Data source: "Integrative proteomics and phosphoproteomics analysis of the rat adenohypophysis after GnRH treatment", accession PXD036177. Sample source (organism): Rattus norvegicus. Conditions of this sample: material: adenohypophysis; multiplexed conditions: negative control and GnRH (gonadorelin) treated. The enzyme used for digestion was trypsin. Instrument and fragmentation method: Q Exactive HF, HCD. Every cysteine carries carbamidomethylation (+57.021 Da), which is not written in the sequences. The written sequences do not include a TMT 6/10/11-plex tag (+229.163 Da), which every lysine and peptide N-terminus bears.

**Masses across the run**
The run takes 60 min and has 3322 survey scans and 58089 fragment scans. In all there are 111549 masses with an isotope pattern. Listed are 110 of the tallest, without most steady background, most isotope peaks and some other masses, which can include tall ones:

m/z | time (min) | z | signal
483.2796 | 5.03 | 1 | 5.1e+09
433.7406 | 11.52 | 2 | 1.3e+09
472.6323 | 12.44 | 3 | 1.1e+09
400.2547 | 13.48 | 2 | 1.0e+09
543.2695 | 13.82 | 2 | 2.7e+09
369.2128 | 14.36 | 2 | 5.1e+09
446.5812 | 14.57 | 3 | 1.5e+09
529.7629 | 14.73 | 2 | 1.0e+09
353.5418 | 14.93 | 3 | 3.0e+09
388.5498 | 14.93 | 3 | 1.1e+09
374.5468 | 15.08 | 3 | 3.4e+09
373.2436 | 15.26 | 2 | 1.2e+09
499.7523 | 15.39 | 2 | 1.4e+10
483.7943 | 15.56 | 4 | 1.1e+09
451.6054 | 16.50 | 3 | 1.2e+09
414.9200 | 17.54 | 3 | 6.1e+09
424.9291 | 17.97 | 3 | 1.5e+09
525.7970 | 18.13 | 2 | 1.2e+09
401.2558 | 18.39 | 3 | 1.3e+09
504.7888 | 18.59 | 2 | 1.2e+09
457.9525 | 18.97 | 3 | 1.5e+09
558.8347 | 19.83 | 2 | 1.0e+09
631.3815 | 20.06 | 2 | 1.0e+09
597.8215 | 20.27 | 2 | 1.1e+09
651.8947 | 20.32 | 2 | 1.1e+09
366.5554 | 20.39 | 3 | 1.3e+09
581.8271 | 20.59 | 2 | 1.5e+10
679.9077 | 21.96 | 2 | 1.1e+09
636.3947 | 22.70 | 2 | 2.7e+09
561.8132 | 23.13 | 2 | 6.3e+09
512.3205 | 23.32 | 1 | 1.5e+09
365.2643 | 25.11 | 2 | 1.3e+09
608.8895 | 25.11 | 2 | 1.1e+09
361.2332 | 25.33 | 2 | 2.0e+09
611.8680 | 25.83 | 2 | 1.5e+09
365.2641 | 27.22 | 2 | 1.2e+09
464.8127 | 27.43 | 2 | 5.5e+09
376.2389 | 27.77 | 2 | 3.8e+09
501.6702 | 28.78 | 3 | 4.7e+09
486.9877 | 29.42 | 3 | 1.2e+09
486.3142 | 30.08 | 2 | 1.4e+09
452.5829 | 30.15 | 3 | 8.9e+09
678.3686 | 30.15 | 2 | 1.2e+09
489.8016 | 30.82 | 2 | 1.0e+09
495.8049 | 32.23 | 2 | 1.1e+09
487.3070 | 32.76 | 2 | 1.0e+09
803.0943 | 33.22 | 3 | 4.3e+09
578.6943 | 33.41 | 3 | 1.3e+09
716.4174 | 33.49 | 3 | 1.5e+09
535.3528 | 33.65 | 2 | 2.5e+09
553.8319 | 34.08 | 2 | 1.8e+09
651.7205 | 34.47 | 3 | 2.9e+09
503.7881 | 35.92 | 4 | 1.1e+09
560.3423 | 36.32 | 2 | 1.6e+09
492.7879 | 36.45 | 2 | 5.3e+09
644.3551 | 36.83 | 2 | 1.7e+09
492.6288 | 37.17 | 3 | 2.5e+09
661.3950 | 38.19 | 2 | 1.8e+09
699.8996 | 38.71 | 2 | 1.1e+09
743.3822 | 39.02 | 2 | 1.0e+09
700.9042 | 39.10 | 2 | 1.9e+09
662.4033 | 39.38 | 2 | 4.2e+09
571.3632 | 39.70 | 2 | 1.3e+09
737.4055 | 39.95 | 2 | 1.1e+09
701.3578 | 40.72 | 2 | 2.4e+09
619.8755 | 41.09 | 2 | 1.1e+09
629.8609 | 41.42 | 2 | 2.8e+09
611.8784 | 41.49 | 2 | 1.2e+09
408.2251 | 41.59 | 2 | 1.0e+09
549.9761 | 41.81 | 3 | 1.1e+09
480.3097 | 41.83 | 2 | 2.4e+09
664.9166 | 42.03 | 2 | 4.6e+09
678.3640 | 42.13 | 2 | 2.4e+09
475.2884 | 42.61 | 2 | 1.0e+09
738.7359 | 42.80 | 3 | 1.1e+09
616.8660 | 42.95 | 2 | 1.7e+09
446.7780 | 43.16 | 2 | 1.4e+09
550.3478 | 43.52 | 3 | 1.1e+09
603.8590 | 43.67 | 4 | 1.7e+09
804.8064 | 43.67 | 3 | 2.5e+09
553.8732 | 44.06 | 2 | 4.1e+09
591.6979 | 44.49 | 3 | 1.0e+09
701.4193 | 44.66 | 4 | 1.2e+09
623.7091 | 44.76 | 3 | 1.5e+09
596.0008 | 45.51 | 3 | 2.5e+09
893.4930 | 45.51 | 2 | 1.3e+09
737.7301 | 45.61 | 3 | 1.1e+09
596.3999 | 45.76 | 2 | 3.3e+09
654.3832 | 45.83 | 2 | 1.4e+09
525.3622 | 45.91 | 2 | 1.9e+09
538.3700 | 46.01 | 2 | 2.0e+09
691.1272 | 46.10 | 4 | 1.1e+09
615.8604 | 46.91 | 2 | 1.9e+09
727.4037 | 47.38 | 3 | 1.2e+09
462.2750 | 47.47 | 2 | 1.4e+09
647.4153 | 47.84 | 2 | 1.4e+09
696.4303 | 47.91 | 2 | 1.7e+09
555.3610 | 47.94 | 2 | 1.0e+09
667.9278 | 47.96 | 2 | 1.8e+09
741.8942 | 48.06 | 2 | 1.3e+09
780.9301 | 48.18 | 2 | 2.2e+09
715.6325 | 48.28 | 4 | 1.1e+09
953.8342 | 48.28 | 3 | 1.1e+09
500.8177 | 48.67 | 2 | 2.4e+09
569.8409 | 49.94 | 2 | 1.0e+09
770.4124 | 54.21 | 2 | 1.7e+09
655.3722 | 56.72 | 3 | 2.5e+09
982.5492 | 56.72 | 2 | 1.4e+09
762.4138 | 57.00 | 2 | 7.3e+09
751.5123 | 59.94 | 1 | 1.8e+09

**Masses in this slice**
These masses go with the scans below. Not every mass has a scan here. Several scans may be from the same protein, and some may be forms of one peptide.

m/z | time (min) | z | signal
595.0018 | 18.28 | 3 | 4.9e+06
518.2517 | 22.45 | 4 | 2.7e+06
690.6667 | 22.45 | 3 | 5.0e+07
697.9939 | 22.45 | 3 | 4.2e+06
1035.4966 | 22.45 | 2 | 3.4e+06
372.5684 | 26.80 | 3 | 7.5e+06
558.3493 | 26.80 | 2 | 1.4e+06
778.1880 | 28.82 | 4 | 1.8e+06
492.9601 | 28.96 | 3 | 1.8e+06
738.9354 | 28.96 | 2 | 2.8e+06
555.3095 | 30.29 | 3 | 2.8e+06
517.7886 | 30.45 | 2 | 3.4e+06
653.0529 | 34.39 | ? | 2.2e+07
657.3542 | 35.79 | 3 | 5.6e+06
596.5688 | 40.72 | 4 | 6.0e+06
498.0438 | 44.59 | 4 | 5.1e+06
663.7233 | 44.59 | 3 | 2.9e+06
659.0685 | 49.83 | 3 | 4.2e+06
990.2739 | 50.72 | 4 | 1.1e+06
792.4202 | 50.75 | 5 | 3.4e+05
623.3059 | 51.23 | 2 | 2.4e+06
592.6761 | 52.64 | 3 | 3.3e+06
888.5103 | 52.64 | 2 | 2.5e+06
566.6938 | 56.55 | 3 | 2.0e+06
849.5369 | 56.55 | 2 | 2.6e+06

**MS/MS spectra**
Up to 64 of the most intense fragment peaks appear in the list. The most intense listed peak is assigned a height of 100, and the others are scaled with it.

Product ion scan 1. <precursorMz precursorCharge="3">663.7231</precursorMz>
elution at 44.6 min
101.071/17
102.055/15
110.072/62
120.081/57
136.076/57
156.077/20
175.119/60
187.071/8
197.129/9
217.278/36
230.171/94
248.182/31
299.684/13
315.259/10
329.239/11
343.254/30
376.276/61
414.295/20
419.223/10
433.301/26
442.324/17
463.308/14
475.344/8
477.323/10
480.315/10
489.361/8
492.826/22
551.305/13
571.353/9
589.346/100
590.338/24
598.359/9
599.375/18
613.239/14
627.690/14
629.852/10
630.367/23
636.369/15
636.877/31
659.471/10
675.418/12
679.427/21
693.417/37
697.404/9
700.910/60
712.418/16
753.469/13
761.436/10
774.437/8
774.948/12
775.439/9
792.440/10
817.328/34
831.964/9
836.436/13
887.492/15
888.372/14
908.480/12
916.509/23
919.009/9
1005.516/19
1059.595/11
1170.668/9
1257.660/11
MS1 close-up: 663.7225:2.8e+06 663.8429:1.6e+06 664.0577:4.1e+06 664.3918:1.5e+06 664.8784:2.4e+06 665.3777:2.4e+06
Peak assignments: 589.346 = y5; 230.171 = tag ion; 110.072 = imm(H); 700.910 = b8++; 175.119 = y1; 120.081 = imm(F); 343.254 = b1; 492.826 = b4++; 1005.516 = y9; 315.259 = a1; 480.315 = b2
Shortlist:
1. LHFKPFGDPVFAR	99%
Source protein: Structural maintenance of chromosomes flexible hinge domain containing 1 (Smchd1, A0A8I6GAU4)

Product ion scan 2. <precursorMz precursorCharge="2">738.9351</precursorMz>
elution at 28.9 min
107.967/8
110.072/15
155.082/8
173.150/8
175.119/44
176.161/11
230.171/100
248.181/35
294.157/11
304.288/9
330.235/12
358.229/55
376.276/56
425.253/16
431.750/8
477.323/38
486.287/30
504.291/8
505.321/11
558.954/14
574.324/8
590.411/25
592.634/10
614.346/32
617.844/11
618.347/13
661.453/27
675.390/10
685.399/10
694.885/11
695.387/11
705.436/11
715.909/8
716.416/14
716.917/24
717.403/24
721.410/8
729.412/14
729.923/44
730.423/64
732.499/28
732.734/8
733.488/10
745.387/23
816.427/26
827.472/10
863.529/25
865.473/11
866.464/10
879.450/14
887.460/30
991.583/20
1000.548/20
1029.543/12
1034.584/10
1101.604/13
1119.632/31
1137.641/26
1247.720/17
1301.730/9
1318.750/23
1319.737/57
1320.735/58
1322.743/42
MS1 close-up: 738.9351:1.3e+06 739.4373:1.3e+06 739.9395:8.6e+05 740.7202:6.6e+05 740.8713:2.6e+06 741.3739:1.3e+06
Peak assignments: 230.171 = tag ion; 730.423 = precursor-NH3++; 376.276 = y1; 358.229 = b1; 729.923 = precursor-H2O++; 477.323 = y2; 614.346 = b3; 1119.632 = y8; 887.460 = b6; 486.287 = b2; 661.453 = y4; 816.427 = b5; 863.529 = y6; 590.411 = y3; 745.387 = b4; 991.583 = y7; 1000.548 = b7; 1101.604 = b8; 330.235 = a1
Shortlist:
1. QQQMAALTK	99%
Source protein: Structural maintenance of chromosomes flexible hinge domain containing 1 (Smchd1, A0A8I6GAU4)

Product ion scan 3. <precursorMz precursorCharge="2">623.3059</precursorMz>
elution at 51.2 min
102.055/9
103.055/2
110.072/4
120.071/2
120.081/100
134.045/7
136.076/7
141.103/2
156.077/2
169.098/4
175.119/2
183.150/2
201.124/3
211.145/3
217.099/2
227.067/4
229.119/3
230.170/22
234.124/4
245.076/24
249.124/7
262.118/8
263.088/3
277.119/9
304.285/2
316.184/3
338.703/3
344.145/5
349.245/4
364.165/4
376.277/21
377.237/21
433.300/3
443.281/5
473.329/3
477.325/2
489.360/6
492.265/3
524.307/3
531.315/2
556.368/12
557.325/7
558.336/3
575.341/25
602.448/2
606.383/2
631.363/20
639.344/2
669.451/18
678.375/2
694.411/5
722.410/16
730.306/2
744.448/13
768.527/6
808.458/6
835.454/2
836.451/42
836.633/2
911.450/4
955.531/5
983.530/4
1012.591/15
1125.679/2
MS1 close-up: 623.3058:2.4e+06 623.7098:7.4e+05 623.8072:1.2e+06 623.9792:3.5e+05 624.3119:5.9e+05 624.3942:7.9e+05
Peak assignments: 120.081 = imm(F); 836.451 = b5; 575.341 = b3; 245.076 = y2-H2O; 230.170 = tag ion; 377.237 = b1; 722.410 = b4; 102.055 = imm(E); 277.119 = internal FE; 262.118 = internal FN; 134.045 = y1; 557.325 = b3-H2O; 249.124 = internal TF; 808.458 = a5; 955.531 = a6; 694.411 = a4; 349.245 = a1; 983.530 = b6; 234.124 = internal FN-CO; 263.088 = y2
Shortlist:
1. FPTFNFED	99%
Source protein: ATP synthase peripheral stalk subunit F6, mitochondrial (Atp5pf, P21571)

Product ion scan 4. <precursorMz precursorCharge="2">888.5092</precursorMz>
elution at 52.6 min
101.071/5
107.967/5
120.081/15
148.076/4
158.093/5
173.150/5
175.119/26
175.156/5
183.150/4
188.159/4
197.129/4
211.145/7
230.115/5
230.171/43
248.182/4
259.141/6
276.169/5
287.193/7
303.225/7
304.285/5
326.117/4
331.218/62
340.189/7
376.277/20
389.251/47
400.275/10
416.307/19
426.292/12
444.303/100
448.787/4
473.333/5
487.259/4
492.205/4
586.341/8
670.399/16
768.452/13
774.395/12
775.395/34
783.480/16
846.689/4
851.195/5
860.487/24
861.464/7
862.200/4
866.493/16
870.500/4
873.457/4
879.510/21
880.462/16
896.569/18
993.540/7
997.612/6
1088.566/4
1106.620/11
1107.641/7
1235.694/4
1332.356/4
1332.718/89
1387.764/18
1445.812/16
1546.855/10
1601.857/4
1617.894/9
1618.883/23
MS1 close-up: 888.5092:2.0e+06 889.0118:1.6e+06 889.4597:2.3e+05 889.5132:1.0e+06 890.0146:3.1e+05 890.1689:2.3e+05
Peak assignments: 444.303 = b2; 1332.718 = y11; 331.218 = b1; 389.251 = y3; 230.171 = tag ion; 175.119 = y1; 879.510 = precursor-H2O++; 416.307 = a2; 1387.764 = b10; 896.569 = b6; 670.399 = b4; 783.480 = b5; 1445.812 = y12; 880.462 = y7; 120.081 = imm(F); 426.292 = b2-H2O; 1106.620 = y9; 211.145 = internal LP; 340.189 = internal LPE; 303.225 = a1; 993.540 = y8; 997.612 = b7; 259.141 = y2-NH3; 158.093 = y1-NH3; 276.169 = y2; 230.115 = internal TQ; 101.071 = imm(Q); 487.259 = y4-NH3; 183.150 = internal LP-CO
Shortlist:
1. TLPELITQFDLTR	99%
Source protein: Nondiscriminating glutamyl-tRNA synthetase EARS2, mitochondrial (Ears2, M0RAI4)

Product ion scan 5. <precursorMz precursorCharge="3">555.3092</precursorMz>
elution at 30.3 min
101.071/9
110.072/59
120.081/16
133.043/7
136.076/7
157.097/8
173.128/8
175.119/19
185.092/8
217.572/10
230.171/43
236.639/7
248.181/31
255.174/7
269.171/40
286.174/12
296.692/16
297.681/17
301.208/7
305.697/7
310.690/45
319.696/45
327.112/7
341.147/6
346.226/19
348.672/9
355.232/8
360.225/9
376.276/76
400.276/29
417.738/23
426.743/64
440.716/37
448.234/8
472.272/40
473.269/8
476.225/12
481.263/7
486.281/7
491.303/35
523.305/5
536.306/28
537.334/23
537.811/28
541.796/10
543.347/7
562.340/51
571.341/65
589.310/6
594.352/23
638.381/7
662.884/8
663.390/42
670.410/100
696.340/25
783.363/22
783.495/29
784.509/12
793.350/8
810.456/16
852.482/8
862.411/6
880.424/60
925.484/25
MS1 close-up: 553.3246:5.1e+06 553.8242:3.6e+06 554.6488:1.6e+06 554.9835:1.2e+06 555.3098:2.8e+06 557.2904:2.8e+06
Peak assignments: 670.410 = b4; 376.276 = y1; 571.341 = b3; 880.424 = y5; 230.171 = tag ion; 472.272 = b2; 440.716 = y5++; 783.495 = b5; 536.306 = y2; 696.340 = y3; 783.363 = y4; 348.672 = y3++; 101.071 = imm(Q); 543.347 = a3; 133.043 = imm(C(cam)); 862.411 = y5-H2O
Shortlist:
1. NQVVIPSCCK picked at isotope +1	99%
Source protein: Nondiscriminating glutamyl-tRNA synthetase EARS2, mitochondrial (Ears2, M0RAI4)

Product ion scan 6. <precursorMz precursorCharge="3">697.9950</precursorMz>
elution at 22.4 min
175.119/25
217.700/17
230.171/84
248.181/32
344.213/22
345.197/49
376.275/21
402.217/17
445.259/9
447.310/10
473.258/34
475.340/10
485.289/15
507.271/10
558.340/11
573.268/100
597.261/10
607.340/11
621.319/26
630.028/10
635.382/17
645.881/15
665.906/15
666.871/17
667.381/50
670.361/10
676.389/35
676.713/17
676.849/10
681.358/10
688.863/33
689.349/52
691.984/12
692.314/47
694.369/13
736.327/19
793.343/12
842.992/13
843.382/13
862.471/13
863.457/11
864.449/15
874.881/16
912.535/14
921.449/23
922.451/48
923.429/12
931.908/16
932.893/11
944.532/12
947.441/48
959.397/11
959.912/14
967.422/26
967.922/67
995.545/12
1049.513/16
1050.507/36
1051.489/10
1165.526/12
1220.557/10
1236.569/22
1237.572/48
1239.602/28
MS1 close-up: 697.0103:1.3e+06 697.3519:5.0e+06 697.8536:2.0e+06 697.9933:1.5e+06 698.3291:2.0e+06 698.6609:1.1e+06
Peak assignments: nothing assigned
Shortlist: no reliable match

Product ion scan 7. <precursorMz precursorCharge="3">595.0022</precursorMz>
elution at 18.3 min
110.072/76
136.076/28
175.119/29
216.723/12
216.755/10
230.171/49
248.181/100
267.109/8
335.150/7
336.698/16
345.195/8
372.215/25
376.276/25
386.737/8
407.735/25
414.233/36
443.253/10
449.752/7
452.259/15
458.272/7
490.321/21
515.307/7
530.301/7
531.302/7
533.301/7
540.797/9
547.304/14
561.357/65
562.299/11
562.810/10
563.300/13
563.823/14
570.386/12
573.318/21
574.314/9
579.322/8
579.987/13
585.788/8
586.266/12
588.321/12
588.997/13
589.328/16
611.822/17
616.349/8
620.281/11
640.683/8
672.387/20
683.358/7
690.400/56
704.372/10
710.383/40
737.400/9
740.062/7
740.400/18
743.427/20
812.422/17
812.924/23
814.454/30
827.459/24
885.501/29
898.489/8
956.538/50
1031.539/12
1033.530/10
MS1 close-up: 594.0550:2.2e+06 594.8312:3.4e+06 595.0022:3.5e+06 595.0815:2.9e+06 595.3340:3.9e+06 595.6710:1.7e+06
Peak assignments: 110.072 = imm(H); 561.357 = y3; 690.400 = y4; 956.538 = b8; 230.171 = tag ion; 414.233 = y5++; 885.501 = b7; 376.276 = y1; 827.459 = y5; 490.321 = y2; 573.318 = b3; 672.387 = b4; 743.427 = b5; 611.822 = b10++; 336.698 = y4-H2O++; 589.328 = precursor-NH3+++; 547.304 = b9++; 588.997 = precursor-H2O+++; 267.109 = internal HE; 898.489 = y6; 449.752 = y6++
Shortlist:
1. SQQVAAAAHEANK	99%
Source protein: Bromodomain PHD finger transcription factor (Bptf, A0A8I5ZVH2)

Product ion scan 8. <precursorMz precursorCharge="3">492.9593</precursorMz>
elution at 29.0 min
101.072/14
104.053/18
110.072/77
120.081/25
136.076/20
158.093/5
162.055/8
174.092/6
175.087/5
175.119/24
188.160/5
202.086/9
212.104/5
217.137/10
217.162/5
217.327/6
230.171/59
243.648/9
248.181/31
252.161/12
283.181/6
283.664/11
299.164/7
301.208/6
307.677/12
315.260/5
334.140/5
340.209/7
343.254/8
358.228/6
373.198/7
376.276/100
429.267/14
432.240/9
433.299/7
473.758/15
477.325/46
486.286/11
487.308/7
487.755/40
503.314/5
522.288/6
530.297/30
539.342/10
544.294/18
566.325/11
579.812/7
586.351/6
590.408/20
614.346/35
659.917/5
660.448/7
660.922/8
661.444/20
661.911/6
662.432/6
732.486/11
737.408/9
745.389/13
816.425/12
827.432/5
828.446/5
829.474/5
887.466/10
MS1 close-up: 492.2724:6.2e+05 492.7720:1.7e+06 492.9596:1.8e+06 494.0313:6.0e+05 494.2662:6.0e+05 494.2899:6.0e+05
Same neutral mass as scan 2, at another charge and at about the same time. The peaks in common include scan 2's b3, b4, b5, b6, y1, y2, y3 and y4.
Peak assignments: 376.276 = y1; 230.171 = tag ion; 477.325 = y2; 614.346 = b3; 661.444 = y4; 590.408 = y3; 104.053 = imm(M); 101.072 = imm(Q); 745.389 = b4; 816.425 = b5; 732.486 = y5; 486.286 = b2; 887.466 = b6; 358.228 = b1; 586.351 = a3
Shortlist:
1. QQQMAALTK	99%
Source protein: Structural maintenance of chromosomes flexible hinge domain containing 1 (Smchd1, A0A8I6GAU4)

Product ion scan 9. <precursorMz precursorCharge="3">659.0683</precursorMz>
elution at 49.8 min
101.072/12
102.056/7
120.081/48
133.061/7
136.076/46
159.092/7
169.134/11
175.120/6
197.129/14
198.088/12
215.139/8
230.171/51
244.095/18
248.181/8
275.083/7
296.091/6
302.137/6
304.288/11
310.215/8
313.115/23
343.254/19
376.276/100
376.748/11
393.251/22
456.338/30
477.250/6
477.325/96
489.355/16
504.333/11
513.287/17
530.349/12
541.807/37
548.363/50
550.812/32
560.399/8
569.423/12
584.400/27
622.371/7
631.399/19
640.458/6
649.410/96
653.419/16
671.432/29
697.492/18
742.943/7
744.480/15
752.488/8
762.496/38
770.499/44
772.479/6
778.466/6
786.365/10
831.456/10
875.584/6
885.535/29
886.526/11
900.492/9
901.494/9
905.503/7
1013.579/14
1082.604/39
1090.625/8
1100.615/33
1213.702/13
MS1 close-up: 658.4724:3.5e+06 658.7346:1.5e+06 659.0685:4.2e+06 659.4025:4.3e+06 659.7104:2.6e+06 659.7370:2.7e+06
Peak assignments: 376.276 = y1; 649.410 = y4; 477.325 = y2; 230.171 = tag ion; 548.363 = y3; 770.499 = b5; 1082.604 = b8-H2O; 762.496 = y5; 1100.615 = b8; 456.338 = b2; 885.535 = b6; 671.432 = b4; 584.400 = b3; 343.254 = b1; 631.399 = y4-H2O; 244.095 = internal DQ; 653.419 = b4-H2O; 744.480 = y5-H2O; 197.129 = internal LT-H2O; 1013.579 = b7; 1213.702 = b9; 101.072 = imm(Q); 530.349 = y3-H2O; 752.488 = b5-H2O; 215.139 = internal LT; 302.137 = internal SVD; 875.584 = y6
Shortlist:
1. LLQSVDQSLLTATK	99%
Source protein: Structural maintenance of chromosomes flexible hinge domain containing 1 (Smchd1, A0A8I6GAU4)

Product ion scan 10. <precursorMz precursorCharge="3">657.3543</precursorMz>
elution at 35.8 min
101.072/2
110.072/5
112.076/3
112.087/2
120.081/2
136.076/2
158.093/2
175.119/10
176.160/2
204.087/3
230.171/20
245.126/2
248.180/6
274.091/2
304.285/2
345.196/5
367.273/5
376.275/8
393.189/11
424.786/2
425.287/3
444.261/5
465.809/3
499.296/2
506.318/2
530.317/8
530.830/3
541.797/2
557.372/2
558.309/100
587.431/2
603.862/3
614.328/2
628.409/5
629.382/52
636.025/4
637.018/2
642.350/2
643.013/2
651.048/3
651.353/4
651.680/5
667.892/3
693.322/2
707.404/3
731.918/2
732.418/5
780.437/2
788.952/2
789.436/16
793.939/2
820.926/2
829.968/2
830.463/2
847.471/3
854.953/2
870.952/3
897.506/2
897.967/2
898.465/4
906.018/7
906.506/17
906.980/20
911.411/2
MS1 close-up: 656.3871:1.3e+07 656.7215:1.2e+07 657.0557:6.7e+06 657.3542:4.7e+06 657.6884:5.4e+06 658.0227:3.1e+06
Peak assignments: 230.171 = tag ion; 789.436 = b9++; 393.189 = y3; 175.119 = y1; 651.680 = precursor-NH3+++; 898.465 = b11++; 651.353 = precursor-H2O+++; 667.892 = b7++; 603.862 = b6++; 465.809 = b4++; 158.093 = y1-NH3; 854.953 = b10++; 780.437 = b9-H2O++; 245.126 = y2-NH3; 911.411 = y7; 112.087 = imm(R-NH3); 731.918 = b8++; 101.072 = imm(Q); 120.081 = imm(F)
Shortlist:
1. TLKEEFQQDMSR	99%
Source protein: LARGE xylosyl- and glucuronyltransferase 1 (Large1, A0A0G2K618)

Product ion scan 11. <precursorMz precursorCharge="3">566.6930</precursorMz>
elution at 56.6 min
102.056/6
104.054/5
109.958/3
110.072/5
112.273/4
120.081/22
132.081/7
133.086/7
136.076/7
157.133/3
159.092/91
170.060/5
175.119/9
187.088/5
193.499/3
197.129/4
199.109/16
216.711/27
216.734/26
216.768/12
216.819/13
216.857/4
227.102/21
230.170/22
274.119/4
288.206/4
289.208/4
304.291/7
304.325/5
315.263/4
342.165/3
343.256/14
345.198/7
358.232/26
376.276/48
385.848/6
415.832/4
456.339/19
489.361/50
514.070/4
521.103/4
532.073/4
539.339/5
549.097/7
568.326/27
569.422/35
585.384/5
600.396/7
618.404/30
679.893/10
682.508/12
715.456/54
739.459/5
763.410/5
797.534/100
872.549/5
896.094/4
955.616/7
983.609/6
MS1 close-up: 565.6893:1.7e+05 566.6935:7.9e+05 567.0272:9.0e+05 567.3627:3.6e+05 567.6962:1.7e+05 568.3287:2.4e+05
Peak assignments: 797.534 = b5; 159.092 = imm(W); 715.456 = y4; 489.361 = y2; 376.276 = y1; 569.422 = b3; 618.404 = y3; 358.232 = y4++; 230.170 = tag ion; 227.102 = internal PE; 456.339 = b2; 199.109 = internal PE-CO; 343.256 = b1; 682.508 = b4; 600.396 = y3-H2O; 955.616 = a6; 983.609 = b6; 102.056 = imm(E); 315.263 = a1
Shortlist:
1. LLLIDWPELK	99%
Source protein: Structural maintenance of chromosomes flexible hinge domain containing 1 (Smchd1, A0A8I6GAU4)

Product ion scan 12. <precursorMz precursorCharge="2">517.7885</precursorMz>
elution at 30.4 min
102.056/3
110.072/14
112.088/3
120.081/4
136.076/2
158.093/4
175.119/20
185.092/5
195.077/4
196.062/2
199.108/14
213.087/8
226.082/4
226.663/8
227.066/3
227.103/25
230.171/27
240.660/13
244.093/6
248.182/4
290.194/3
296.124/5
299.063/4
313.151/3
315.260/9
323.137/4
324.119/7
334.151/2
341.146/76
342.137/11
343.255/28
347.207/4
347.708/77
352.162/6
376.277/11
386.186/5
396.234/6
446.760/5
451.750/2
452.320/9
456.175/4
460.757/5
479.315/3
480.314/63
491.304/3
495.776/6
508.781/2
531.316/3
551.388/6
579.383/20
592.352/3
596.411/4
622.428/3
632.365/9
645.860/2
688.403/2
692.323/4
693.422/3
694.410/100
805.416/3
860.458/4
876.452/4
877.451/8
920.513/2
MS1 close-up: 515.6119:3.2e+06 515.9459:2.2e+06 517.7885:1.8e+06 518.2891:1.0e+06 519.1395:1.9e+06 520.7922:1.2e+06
Peak assignments: 343.255 = b1; 230.171 = tag ion; 175.119 = y1; 632.365 = b4; 315.260 = a1; 386.186 = y3-NH3; 692.323 = y6; 860.458 = b6; 158.093 = y1-NH3; 531.316 = b3; 112.088 = imm(R-NH3); 508.781 = precursor-H2O++
Shortlist:
1. LGMTPMR	55%
Source protein: Structural maintenance of chromosomes flexible hinge domain containing 1 (Smchd1, A0A8I6GAU4), if the peptide is right

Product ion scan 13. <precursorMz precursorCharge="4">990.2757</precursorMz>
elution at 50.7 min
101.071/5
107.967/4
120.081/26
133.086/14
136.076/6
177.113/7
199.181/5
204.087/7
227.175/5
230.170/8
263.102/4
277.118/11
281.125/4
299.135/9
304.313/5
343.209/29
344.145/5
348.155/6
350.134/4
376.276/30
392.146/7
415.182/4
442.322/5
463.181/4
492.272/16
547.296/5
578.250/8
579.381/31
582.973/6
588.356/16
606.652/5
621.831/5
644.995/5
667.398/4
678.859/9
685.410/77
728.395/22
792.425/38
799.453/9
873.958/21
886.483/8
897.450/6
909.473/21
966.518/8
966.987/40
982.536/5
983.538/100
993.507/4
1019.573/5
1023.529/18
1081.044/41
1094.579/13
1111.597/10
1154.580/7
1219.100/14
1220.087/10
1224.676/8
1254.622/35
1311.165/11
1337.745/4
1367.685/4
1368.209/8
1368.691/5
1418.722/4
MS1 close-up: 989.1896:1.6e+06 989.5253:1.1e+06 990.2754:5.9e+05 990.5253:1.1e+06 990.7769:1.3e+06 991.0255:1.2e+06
Peak assignments: 983.538 = y7; 685.410 = y4; 1081.044 = b17++; 966.987 = b15++; 792.425 = b12++; 1254.622 = b20++; 579.381 = b3; 376.276 = y1; 343.209 = y4++; 120.081 = imm(F); 728.395 = b11++; 873.958 = b13++; 909.473 = b14++; 1023.529 = b16++; 588.356 = y3; 492.272 = y7++; 1219.100 = b19++; 1094.579 = y8-NH3; 277.118 = internal FE; 1311.165 = b21++; 1111.597 = y8; 299.135 = internal PSN; 799.453 = y5; 678.859 = b10++; 230.170 = tag ion; 966.518 = y7-NH3; 886.483 = y6; 1224.676 = y9; 392.146 = internal DFE; 1154.580 = b18++; 136.076 = imm(Y); 348.155 = internal FEA; 547.296 = y8-H2O++; 227.175 = internal IL; 344.145 = internal DLD; 101.071 = imm(Q); 199.181 = internal IL-CO; 442.322 = b2; 621.831 = b9++; 263.102 = internal DF; 415.182 = internal ADLD; 350.134 = internal YAD; 463.181 = internal DFEA; 281.125 = internal PSN-H2O; 667.398 = y4-H2O
Shortlist:
1. VLHPPPDQENVQYADLDFEAILLQPSNPPDK	99%
Source protein: Acylamino-acid-releasing enzyme (Apeh, P13676)

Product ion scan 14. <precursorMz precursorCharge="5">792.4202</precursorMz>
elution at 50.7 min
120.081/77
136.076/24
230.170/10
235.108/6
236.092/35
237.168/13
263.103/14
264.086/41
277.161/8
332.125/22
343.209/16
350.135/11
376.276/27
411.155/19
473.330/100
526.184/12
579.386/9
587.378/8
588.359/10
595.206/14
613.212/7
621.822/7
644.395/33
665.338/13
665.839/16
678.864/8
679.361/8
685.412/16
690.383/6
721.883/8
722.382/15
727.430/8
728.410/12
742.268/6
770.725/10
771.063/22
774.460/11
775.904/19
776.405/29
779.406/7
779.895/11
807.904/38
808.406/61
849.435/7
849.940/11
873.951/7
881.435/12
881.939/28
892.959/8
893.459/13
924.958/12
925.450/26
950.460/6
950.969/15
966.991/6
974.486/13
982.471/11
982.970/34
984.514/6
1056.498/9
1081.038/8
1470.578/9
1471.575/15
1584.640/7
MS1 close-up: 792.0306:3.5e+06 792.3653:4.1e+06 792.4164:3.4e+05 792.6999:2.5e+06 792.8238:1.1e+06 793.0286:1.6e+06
The same neutral mass as scan 13, at another charge and at about the same time. The peaks in common include that scan's b10++, b13++, b15++, b17++, y1, y3, y4 and y4++.
Peak assignments: 120.081 = imm(F); 376.276 = y1; 136.076 = imm(Y); 685.412 = y4; 343.209 = y4++; 588.359 = y3; 230.170 = tag ion; 579.386 = b3; 679.361 = b10++ 13C; 1081.038 = b17++; 678.864 = b10++; 873.951 = b13++; 966.991 = b15++
Shortlist:
1. VLHPPPDQENVQYADLDFEAILLQPSNPPDK	75%
2. VLHPPPDQENVQYADLDFEAILLQPSNPDPK	15%
The order of two neighbouring residues is in doubt.
Source protein: Acylamino-acid-releasing enzyme (Apeh, P13676), if the peptide is right

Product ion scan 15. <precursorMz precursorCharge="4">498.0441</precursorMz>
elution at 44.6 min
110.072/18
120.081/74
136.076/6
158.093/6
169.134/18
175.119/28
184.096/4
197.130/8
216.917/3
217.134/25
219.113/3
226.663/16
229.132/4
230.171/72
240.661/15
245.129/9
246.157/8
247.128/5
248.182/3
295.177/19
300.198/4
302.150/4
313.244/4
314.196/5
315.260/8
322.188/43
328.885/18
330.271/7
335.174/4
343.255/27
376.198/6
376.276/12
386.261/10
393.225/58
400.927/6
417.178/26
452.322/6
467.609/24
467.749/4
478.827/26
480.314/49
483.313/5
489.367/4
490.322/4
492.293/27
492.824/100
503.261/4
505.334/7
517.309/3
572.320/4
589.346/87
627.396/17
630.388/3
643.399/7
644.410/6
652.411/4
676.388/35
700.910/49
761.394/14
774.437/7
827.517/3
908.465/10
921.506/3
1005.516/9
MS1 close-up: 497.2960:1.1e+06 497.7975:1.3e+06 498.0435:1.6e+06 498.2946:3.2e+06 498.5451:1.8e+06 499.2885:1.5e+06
The same neutral mass as scan 1, in a different charge state and at about the same time. Recurring here: scan 1's b1, b2, b4++, b8++, y1, y5 and y9.
Peak assignments: 492.824 = b4++; 589.346 = y5; 120.081 = imm(F); 230.171 = tag ion; 393.225 = y3; 700.910 = b8++; 480.314 = b2; 175.119 = y1; 492.293 = y4; 343.255 = b1; 417.178 = internal PFGD; 217.134 = internal PF-CO; 467.609 = b8+++; 295.177 = y5++; 110.072 = imm(H); 328.885 = b4+++; 169.134 = internal PV-CO; 240.661 = b2++; 761.394 = y7; 908.465 = y8; 1005.516 = y9; 245.129 = internal PF; 315.260 = a1; 246.157 = y2; 197.130 = internal PV; 505.334 = internal FK; 643.399 = b7++; 376.198 = y3-NH3; 452.322 = a2; 158.093 = y1-NH3; 314.196 = b3++; 572.320 = y5-NH3; 229.132 = y2-NH3; 302.150 = internal PFG; 503.261 = y9++; 219.113 = internal FA
Shortlist:
1. LHFKPFGDPVFAR	99%
Source protein: Structural maintenance of chromosomes flexible hinge domain containing 1 (Smchd1, A0A8I6GAU4)

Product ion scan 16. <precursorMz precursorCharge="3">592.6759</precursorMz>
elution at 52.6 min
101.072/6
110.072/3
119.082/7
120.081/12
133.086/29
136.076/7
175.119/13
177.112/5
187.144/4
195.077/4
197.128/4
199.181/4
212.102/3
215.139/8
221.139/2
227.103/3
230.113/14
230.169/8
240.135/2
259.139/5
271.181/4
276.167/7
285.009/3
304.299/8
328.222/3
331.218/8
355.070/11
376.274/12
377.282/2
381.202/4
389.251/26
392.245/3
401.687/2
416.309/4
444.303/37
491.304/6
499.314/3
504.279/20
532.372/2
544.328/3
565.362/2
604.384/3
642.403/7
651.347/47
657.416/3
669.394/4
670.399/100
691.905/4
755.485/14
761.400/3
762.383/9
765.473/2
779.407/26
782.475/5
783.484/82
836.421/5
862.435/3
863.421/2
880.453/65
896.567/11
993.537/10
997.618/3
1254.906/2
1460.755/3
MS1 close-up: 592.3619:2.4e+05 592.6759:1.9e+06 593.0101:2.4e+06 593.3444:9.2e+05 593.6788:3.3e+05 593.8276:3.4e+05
Same neutral mass as scan 4, in a different charge state and at about the same time. Shared peaks include scan 4's b5, b6, b7, y1, y2, y3, y7 and y8.
Peak assignments: 670.399 = b4; 783.484 = b5; 880.453 = y7; 651.347 = y5; 444.303 = b2; 389.251 = y3; 779.407 = y6; 504.279 = y4; 230.113 = internal TQ; 755.485 = a5; 175.119 = y1; 120.081 = imm(F); 896.567 = b6; 993.537 = y8; 762.383 = y6-NH3; 230.169 = tag ion; 331.218 = b1; 215.139 = internal IT; 642.403 = a4; 276.167 = y2; 101.072 = imm(Q); 259.139 = y2-NH3; 416.309 = a2; 197.128 = internal IT-H2O; 187.144 = internal IT-CO; 381.202 = y6-H2O++; 862.435 = y7-H2O; 212.102 = internal TQ-H2O; 227.103 = internal PE; 761.400 = y6-H2O; 328.222 = internal LIT; 997.618 = b7; 863.421 = y7-NH3; 765.473 = b5-H2O
Shortlist:
1. TLPELITQFDLTR	99%
Source protein: Nondiscriminating glutamyl-tRNA synthetase EARS2, mitochondrial (Ears2, M0RAI4)

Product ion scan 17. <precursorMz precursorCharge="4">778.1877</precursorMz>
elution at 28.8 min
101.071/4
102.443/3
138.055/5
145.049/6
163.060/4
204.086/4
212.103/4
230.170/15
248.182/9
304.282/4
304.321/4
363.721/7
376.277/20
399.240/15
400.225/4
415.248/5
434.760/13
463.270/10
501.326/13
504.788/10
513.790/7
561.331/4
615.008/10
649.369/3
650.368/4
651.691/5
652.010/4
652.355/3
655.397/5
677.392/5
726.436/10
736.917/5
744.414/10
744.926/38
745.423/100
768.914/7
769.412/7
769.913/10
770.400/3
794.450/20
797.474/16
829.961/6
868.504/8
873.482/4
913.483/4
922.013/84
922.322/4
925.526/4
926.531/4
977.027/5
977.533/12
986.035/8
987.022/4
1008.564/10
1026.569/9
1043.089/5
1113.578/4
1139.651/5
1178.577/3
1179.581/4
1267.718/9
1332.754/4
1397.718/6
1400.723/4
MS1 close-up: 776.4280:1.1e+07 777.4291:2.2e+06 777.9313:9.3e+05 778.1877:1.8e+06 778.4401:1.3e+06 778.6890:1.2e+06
Peak assignments: 922.013 = y15++; 794.450 = y12++; 376.277 = y1; 797.474 = b7; 230.170 = tag ion; 501.326 = b3; 977.533 = y16-NH3++; 726.436 = b6; 1008.564 = b10-H2O; 615.008 = y15+++; 1026.569 = b10; 1267.718 = b12; 986.035 = y16++; 868.504 = b8; 829.961 = y13++; 677.392 = y10++; 977.027 = y16-H2O++; 655.397 = b5; 736.917 = y11-H2O++; 1139.651 = b11; 926.531 = b9 13C; 101.071 = imm(Q); 873.482 = y14++; 925.526 = b9; 913.483 = b18-H2O++
Shortlist:
1. GLTPGAAAGTLQPSAPHSPRPQQGQVK	99%
Source protein: Bromodomain PHD finger transcription factor (Bptf, A0A8I5ZVH2)

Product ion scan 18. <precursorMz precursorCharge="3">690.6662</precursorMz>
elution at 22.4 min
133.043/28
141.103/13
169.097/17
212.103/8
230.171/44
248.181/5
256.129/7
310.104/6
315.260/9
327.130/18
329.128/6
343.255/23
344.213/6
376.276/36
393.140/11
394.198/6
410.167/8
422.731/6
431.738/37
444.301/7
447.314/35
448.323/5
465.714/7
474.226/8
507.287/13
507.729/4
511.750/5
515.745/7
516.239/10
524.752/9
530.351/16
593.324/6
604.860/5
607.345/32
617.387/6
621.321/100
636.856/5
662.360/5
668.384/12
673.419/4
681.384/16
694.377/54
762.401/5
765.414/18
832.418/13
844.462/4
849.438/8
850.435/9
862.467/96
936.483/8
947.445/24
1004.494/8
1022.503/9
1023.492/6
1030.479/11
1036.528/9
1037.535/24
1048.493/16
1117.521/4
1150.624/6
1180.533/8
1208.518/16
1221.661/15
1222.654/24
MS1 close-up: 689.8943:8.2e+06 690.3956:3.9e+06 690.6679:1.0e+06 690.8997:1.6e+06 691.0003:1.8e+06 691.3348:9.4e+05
Peak assignments: 621.321 = b3; 862.467 = y6; 694.377 = y4; 230.171 = tag ion; 431.738 = y6++; 376.276 = y1; 447.314 = y2; 607.345 = y3; 133.043 = imm(C(cam)); 947.445 = b6; 327.130 = internal PND; 765.414 = y5; 169.097 = internal PA; 1208.518 = b8; 1048.493 = b7; 832.418 = b5; 141.103 = internal PA-CO; 1030.479 = b7-H2O; 1022.503 = y7; 1180.533 = a8; 212.103 = internal NP; 1004.494 = y7-H2O; 256.129 = internal PAS; 329.128 = internal CPA; 422.731 = y6-H2O++; 344.213 = b1; 593.324 = a3; 511.750 = y7++; 844.462 = y6-H2O
Shortlist:
1. NYNPNDTCPASCAK	99%
Source protein: Tetraspanin-13 (Tspan13, Q5FVL6)
Probable second peptide in the scan: ITGCTSPGK [z=2] - 444.301 = b2; 530.351 = y3; 617.387 = y4; 762.401 = b5; 849.438 = b6; 1036.528 = y8

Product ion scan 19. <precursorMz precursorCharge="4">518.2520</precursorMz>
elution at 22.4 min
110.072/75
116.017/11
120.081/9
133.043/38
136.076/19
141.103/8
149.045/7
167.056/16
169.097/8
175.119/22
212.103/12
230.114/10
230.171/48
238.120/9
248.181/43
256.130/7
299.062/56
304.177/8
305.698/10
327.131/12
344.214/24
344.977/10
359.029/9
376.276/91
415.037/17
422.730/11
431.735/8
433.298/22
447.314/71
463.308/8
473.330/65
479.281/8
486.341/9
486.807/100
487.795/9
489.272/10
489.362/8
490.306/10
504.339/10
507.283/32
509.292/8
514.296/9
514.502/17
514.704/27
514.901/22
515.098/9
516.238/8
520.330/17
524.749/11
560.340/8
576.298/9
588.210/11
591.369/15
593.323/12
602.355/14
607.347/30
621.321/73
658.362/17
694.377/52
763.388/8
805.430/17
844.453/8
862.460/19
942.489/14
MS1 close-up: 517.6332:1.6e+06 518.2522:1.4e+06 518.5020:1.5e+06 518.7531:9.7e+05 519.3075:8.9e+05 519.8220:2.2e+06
Same neutral mass as scan 18, in a different charge state and at about the same time. The peaks in common include that scan's b1, b3, y1, y2, y3, y4, y6 and y6++.
Peak assignments: 376.276 = y1; 621.321 = b3; 447.314 = y2; 694.377 = y4; 230.171 = tag ion; 133.043 = imm(C(cam)); 507.283 = b2; 607.347 = y3; 344.214 = b1; 862.460 = y6; 136.076 = imm(Y); 593.323 = a3; 327.131 = internal PND; 588.210 = internal PNDTC; 422.730 = y6-H2O++; 489.272 = b2-H2O; 238.120 = internal PAS-H2O; 479.281 = a2; 844.453 = y6-H2O; 431.735 = y6++; 304.177 = y3++; 256.130 = internal PAS
Shortlist:
1. NYNPNDTCPASCAK	99%
Source protein: Tetraspanin-13 (Tspan13, Q5FVL6)

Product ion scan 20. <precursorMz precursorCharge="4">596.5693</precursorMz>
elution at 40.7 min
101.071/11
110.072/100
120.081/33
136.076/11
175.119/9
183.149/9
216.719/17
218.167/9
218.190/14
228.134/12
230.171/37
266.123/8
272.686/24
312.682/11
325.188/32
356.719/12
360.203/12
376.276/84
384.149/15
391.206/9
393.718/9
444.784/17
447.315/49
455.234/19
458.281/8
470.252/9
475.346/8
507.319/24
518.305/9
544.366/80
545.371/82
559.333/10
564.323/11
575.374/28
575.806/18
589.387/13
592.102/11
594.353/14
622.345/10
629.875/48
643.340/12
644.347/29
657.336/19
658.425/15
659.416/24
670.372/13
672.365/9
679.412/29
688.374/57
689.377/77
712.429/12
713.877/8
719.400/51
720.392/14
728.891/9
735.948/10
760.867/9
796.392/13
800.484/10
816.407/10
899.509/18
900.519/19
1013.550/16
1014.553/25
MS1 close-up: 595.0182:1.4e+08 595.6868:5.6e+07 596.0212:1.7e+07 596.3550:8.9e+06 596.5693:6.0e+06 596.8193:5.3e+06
Peak assignments: 110.072 = imm(H); 376.276 = y1; 719.400 = y4; 230.171 = tag ion; 644.347 = b4; 507.319 = y2; 455.234 = b6++; 657.336 = b9++; 575.806 = b8++; 360.203 = y4++; 136.076 = imm(Y); 101.071 = imm(Q); 622.345 = y3; 470.252 = y6-H2O++; 728.891 = y10-H2O++; 391.206 = b5++; 672.365 = y9-H2O++; 713.877 = b10++
Shortlist:
1. ADLDHQLQYLHTPDMK	99%
Source protein: Structural maintenance of chromosomes flexible hinge domain containing 1 (Smchd1, A0A8I6GAU4)

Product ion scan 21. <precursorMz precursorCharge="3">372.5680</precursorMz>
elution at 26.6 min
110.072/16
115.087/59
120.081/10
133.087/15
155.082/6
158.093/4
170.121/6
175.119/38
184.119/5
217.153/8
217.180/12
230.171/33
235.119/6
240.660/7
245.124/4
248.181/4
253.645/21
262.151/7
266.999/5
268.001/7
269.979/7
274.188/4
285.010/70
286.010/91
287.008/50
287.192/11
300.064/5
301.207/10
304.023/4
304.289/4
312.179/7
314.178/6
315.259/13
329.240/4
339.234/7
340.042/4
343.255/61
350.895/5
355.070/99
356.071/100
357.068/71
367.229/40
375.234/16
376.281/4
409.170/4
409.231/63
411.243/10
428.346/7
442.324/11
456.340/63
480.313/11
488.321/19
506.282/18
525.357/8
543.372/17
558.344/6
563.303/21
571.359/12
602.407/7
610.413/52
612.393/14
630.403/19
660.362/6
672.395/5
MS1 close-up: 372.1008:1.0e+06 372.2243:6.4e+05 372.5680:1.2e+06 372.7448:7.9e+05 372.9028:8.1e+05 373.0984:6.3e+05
Peak assignments: 409.231 = y3; 456.340 = b2; 343.255 = b1; 610.413 = b4; 175.119 = y1; 230.171 = tag ion; 563.303 = y5; 253.645 = y4++; 506.282 = y4; 110.072 = imm(H); 315.259 = a1; 312.179 = y2; 428.346 = a2; 660.362 = y6; 158.093 = y1-NH3
Shortlist:
1. LLPGPPHR	99%
Source protein: Structural maintenance of chromosomes flexible hinge domain containing 1 (Smchd1, A0A8I6GAU4)

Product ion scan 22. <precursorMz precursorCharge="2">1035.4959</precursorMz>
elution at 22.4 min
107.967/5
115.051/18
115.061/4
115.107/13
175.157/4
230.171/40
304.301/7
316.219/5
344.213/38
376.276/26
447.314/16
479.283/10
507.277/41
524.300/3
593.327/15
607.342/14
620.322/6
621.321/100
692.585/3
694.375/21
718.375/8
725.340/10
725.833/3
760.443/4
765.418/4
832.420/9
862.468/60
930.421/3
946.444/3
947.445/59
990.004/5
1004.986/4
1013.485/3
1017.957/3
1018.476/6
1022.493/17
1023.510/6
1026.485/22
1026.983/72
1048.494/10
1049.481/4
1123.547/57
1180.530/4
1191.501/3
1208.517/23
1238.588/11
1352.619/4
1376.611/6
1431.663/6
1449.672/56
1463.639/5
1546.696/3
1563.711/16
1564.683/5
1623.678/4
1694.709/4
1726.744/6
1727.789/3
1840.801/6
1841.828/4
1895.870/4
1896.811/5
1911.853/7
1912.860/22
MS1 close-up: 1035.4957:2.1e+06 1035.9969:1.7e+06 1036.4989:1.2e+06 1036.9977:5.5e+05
The same neutral mass as scan 18, at another charge and at about the same time. Shared peaks include scan 18's b8, y1, y2, y3, y4, y5, y6 and y7.
Peak assignments: 621.321 = b3; 1026.983 = precursor-NH3++; 862.468 = y6; 947.445 = b6; 1123.547 = y8; 1449.672 = y11; 507.277 = b2; 230.171 = tag ion; 344.213 = b1; 376.276 = y1; 1208.517 = b8; 1026.485 = precursor-H2O++; 694.375 = y4; 1022.493 = y7; 447.314 = y2; 1563.711 = y12; 593.327 = a3; 607.342 = y3; 1238.588 = y9; 1048.494 = b7; 725.340 = y11++; 479.283 = a2; 832.420 = b5; 718.375 = b4; 1376.611 = b10; 1431.663 = y11-H2O; 1463.639 = b11; 316.219 = a1; 1694.709 = b13; 1180.530 = a8; 1352.619 = y10; 1623.678 = b12; 765.418 = y5; 930.421 = b6-NH3; 1191.501 = b8-NH3; 1546.696 = y12-NH3
Shortlist:
1. NYNPNDTCPASCAK	99%
Source protein: Tetraspanin-13 (Tspan13, Q5FVL6)

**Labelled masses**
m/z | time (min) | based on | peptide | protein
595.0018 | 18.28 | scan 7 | SQQVAAAAHEANK | Bptf
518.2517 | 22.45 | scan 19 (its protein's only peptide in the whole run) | NYNPNDTCPASCAK | Tspan13 (rests on one peptide)
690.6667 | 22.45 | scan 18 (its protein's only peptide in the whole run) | NYNPNDTCPASCAK | Tspan13 (rests on one peptide)
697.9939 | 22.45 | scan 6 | unlabelled | -
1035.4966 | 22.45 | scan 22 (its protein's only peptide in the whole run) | NYNPNDTCPASCAK | Tspan13 (rests on one peptide)
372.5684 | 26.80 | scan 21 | LLPGPPHR | Smchd1
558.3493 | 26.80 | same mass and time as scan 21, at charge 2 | LLPGPPHR | Smchd1
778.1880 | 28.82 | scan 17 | GLTPGAAAGTLQPSAPHSPRPQQGQVK | Bptf
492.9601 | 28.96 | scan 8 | QQQMAALTK | Smchd1
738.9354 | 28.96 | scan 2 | QQQMAALTK | Smchd1
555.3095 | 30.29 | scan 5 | NQVVIPSCCK picked at isotope +1 | Ears2
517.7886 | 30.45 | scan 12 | LGMTPMR (uncertain) | Smchd1, if the peptide is right
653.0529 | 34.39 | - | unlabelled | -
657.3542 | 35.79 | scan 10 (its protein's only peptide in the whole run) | TLKEEFQQDMSR | Large1 (rests on one peptide)
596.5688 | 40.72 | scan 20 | ADLDHQLQYLHTPDMK | Smchd1
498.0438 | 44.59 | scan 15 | LHFKPFGDPVFAR | Smchd1
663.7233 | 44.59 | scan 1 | LHFKPFGDPVFAR | Smchd1
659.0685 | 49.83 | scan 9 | LLQSVDQSLLTATK | Smchd1
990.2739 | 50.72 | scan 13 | VLHPPPDQENVQYADLDFEAILLQPSNPPDK | Apeh
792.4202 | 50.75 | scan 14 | VLHPPPDQENVQYADLDFEAILLQPSNPPDK (uncertain) | Apeh, if the peptide is right
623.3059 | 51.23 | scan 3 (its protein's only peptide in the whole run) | FPTFNFED | Atp5pf (rests on one peptide)
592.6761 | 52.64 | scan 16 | TLPELITQFDLTR | Ears2
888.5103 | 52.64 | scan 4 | TLPELITQFDLTR | Ears2
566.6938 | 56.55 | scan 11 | LLLIDWPELK | Smchd1
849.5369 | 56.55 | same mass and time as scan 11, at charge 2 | LLLIDWPELK | Smchd1

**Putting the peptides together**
- Scans 1, 2, 8, 9, 11, 15, 20 and 21: 6 peptides of Structural maintenance of chromosomes flexible hinge domain containing 1 (Smchd1, A0A8I6GAU4). These scans cover residues 185-198, 1008-1015, 1343-1352, 1706-1714, 1885-1897 and 2010-2025 of its 2092 residues. Scan 12 may belong here too.
- Scans 4, 5 and 16: 2 peptides of Nondiscriminating glutamyl-tRNA synthetase EARS2, mitochondrial (Ears2, M0RAI4). These scans cover residues 326-338 and 887-896 of its 1115 residues.
- Scans 7 and 17: 2 peptides of Bromodomain PHD finger transcription factor (Bptf, A0A8I5ZVH2). These scans cover residues 804-816 and 2257-2283 of its 3111 residues.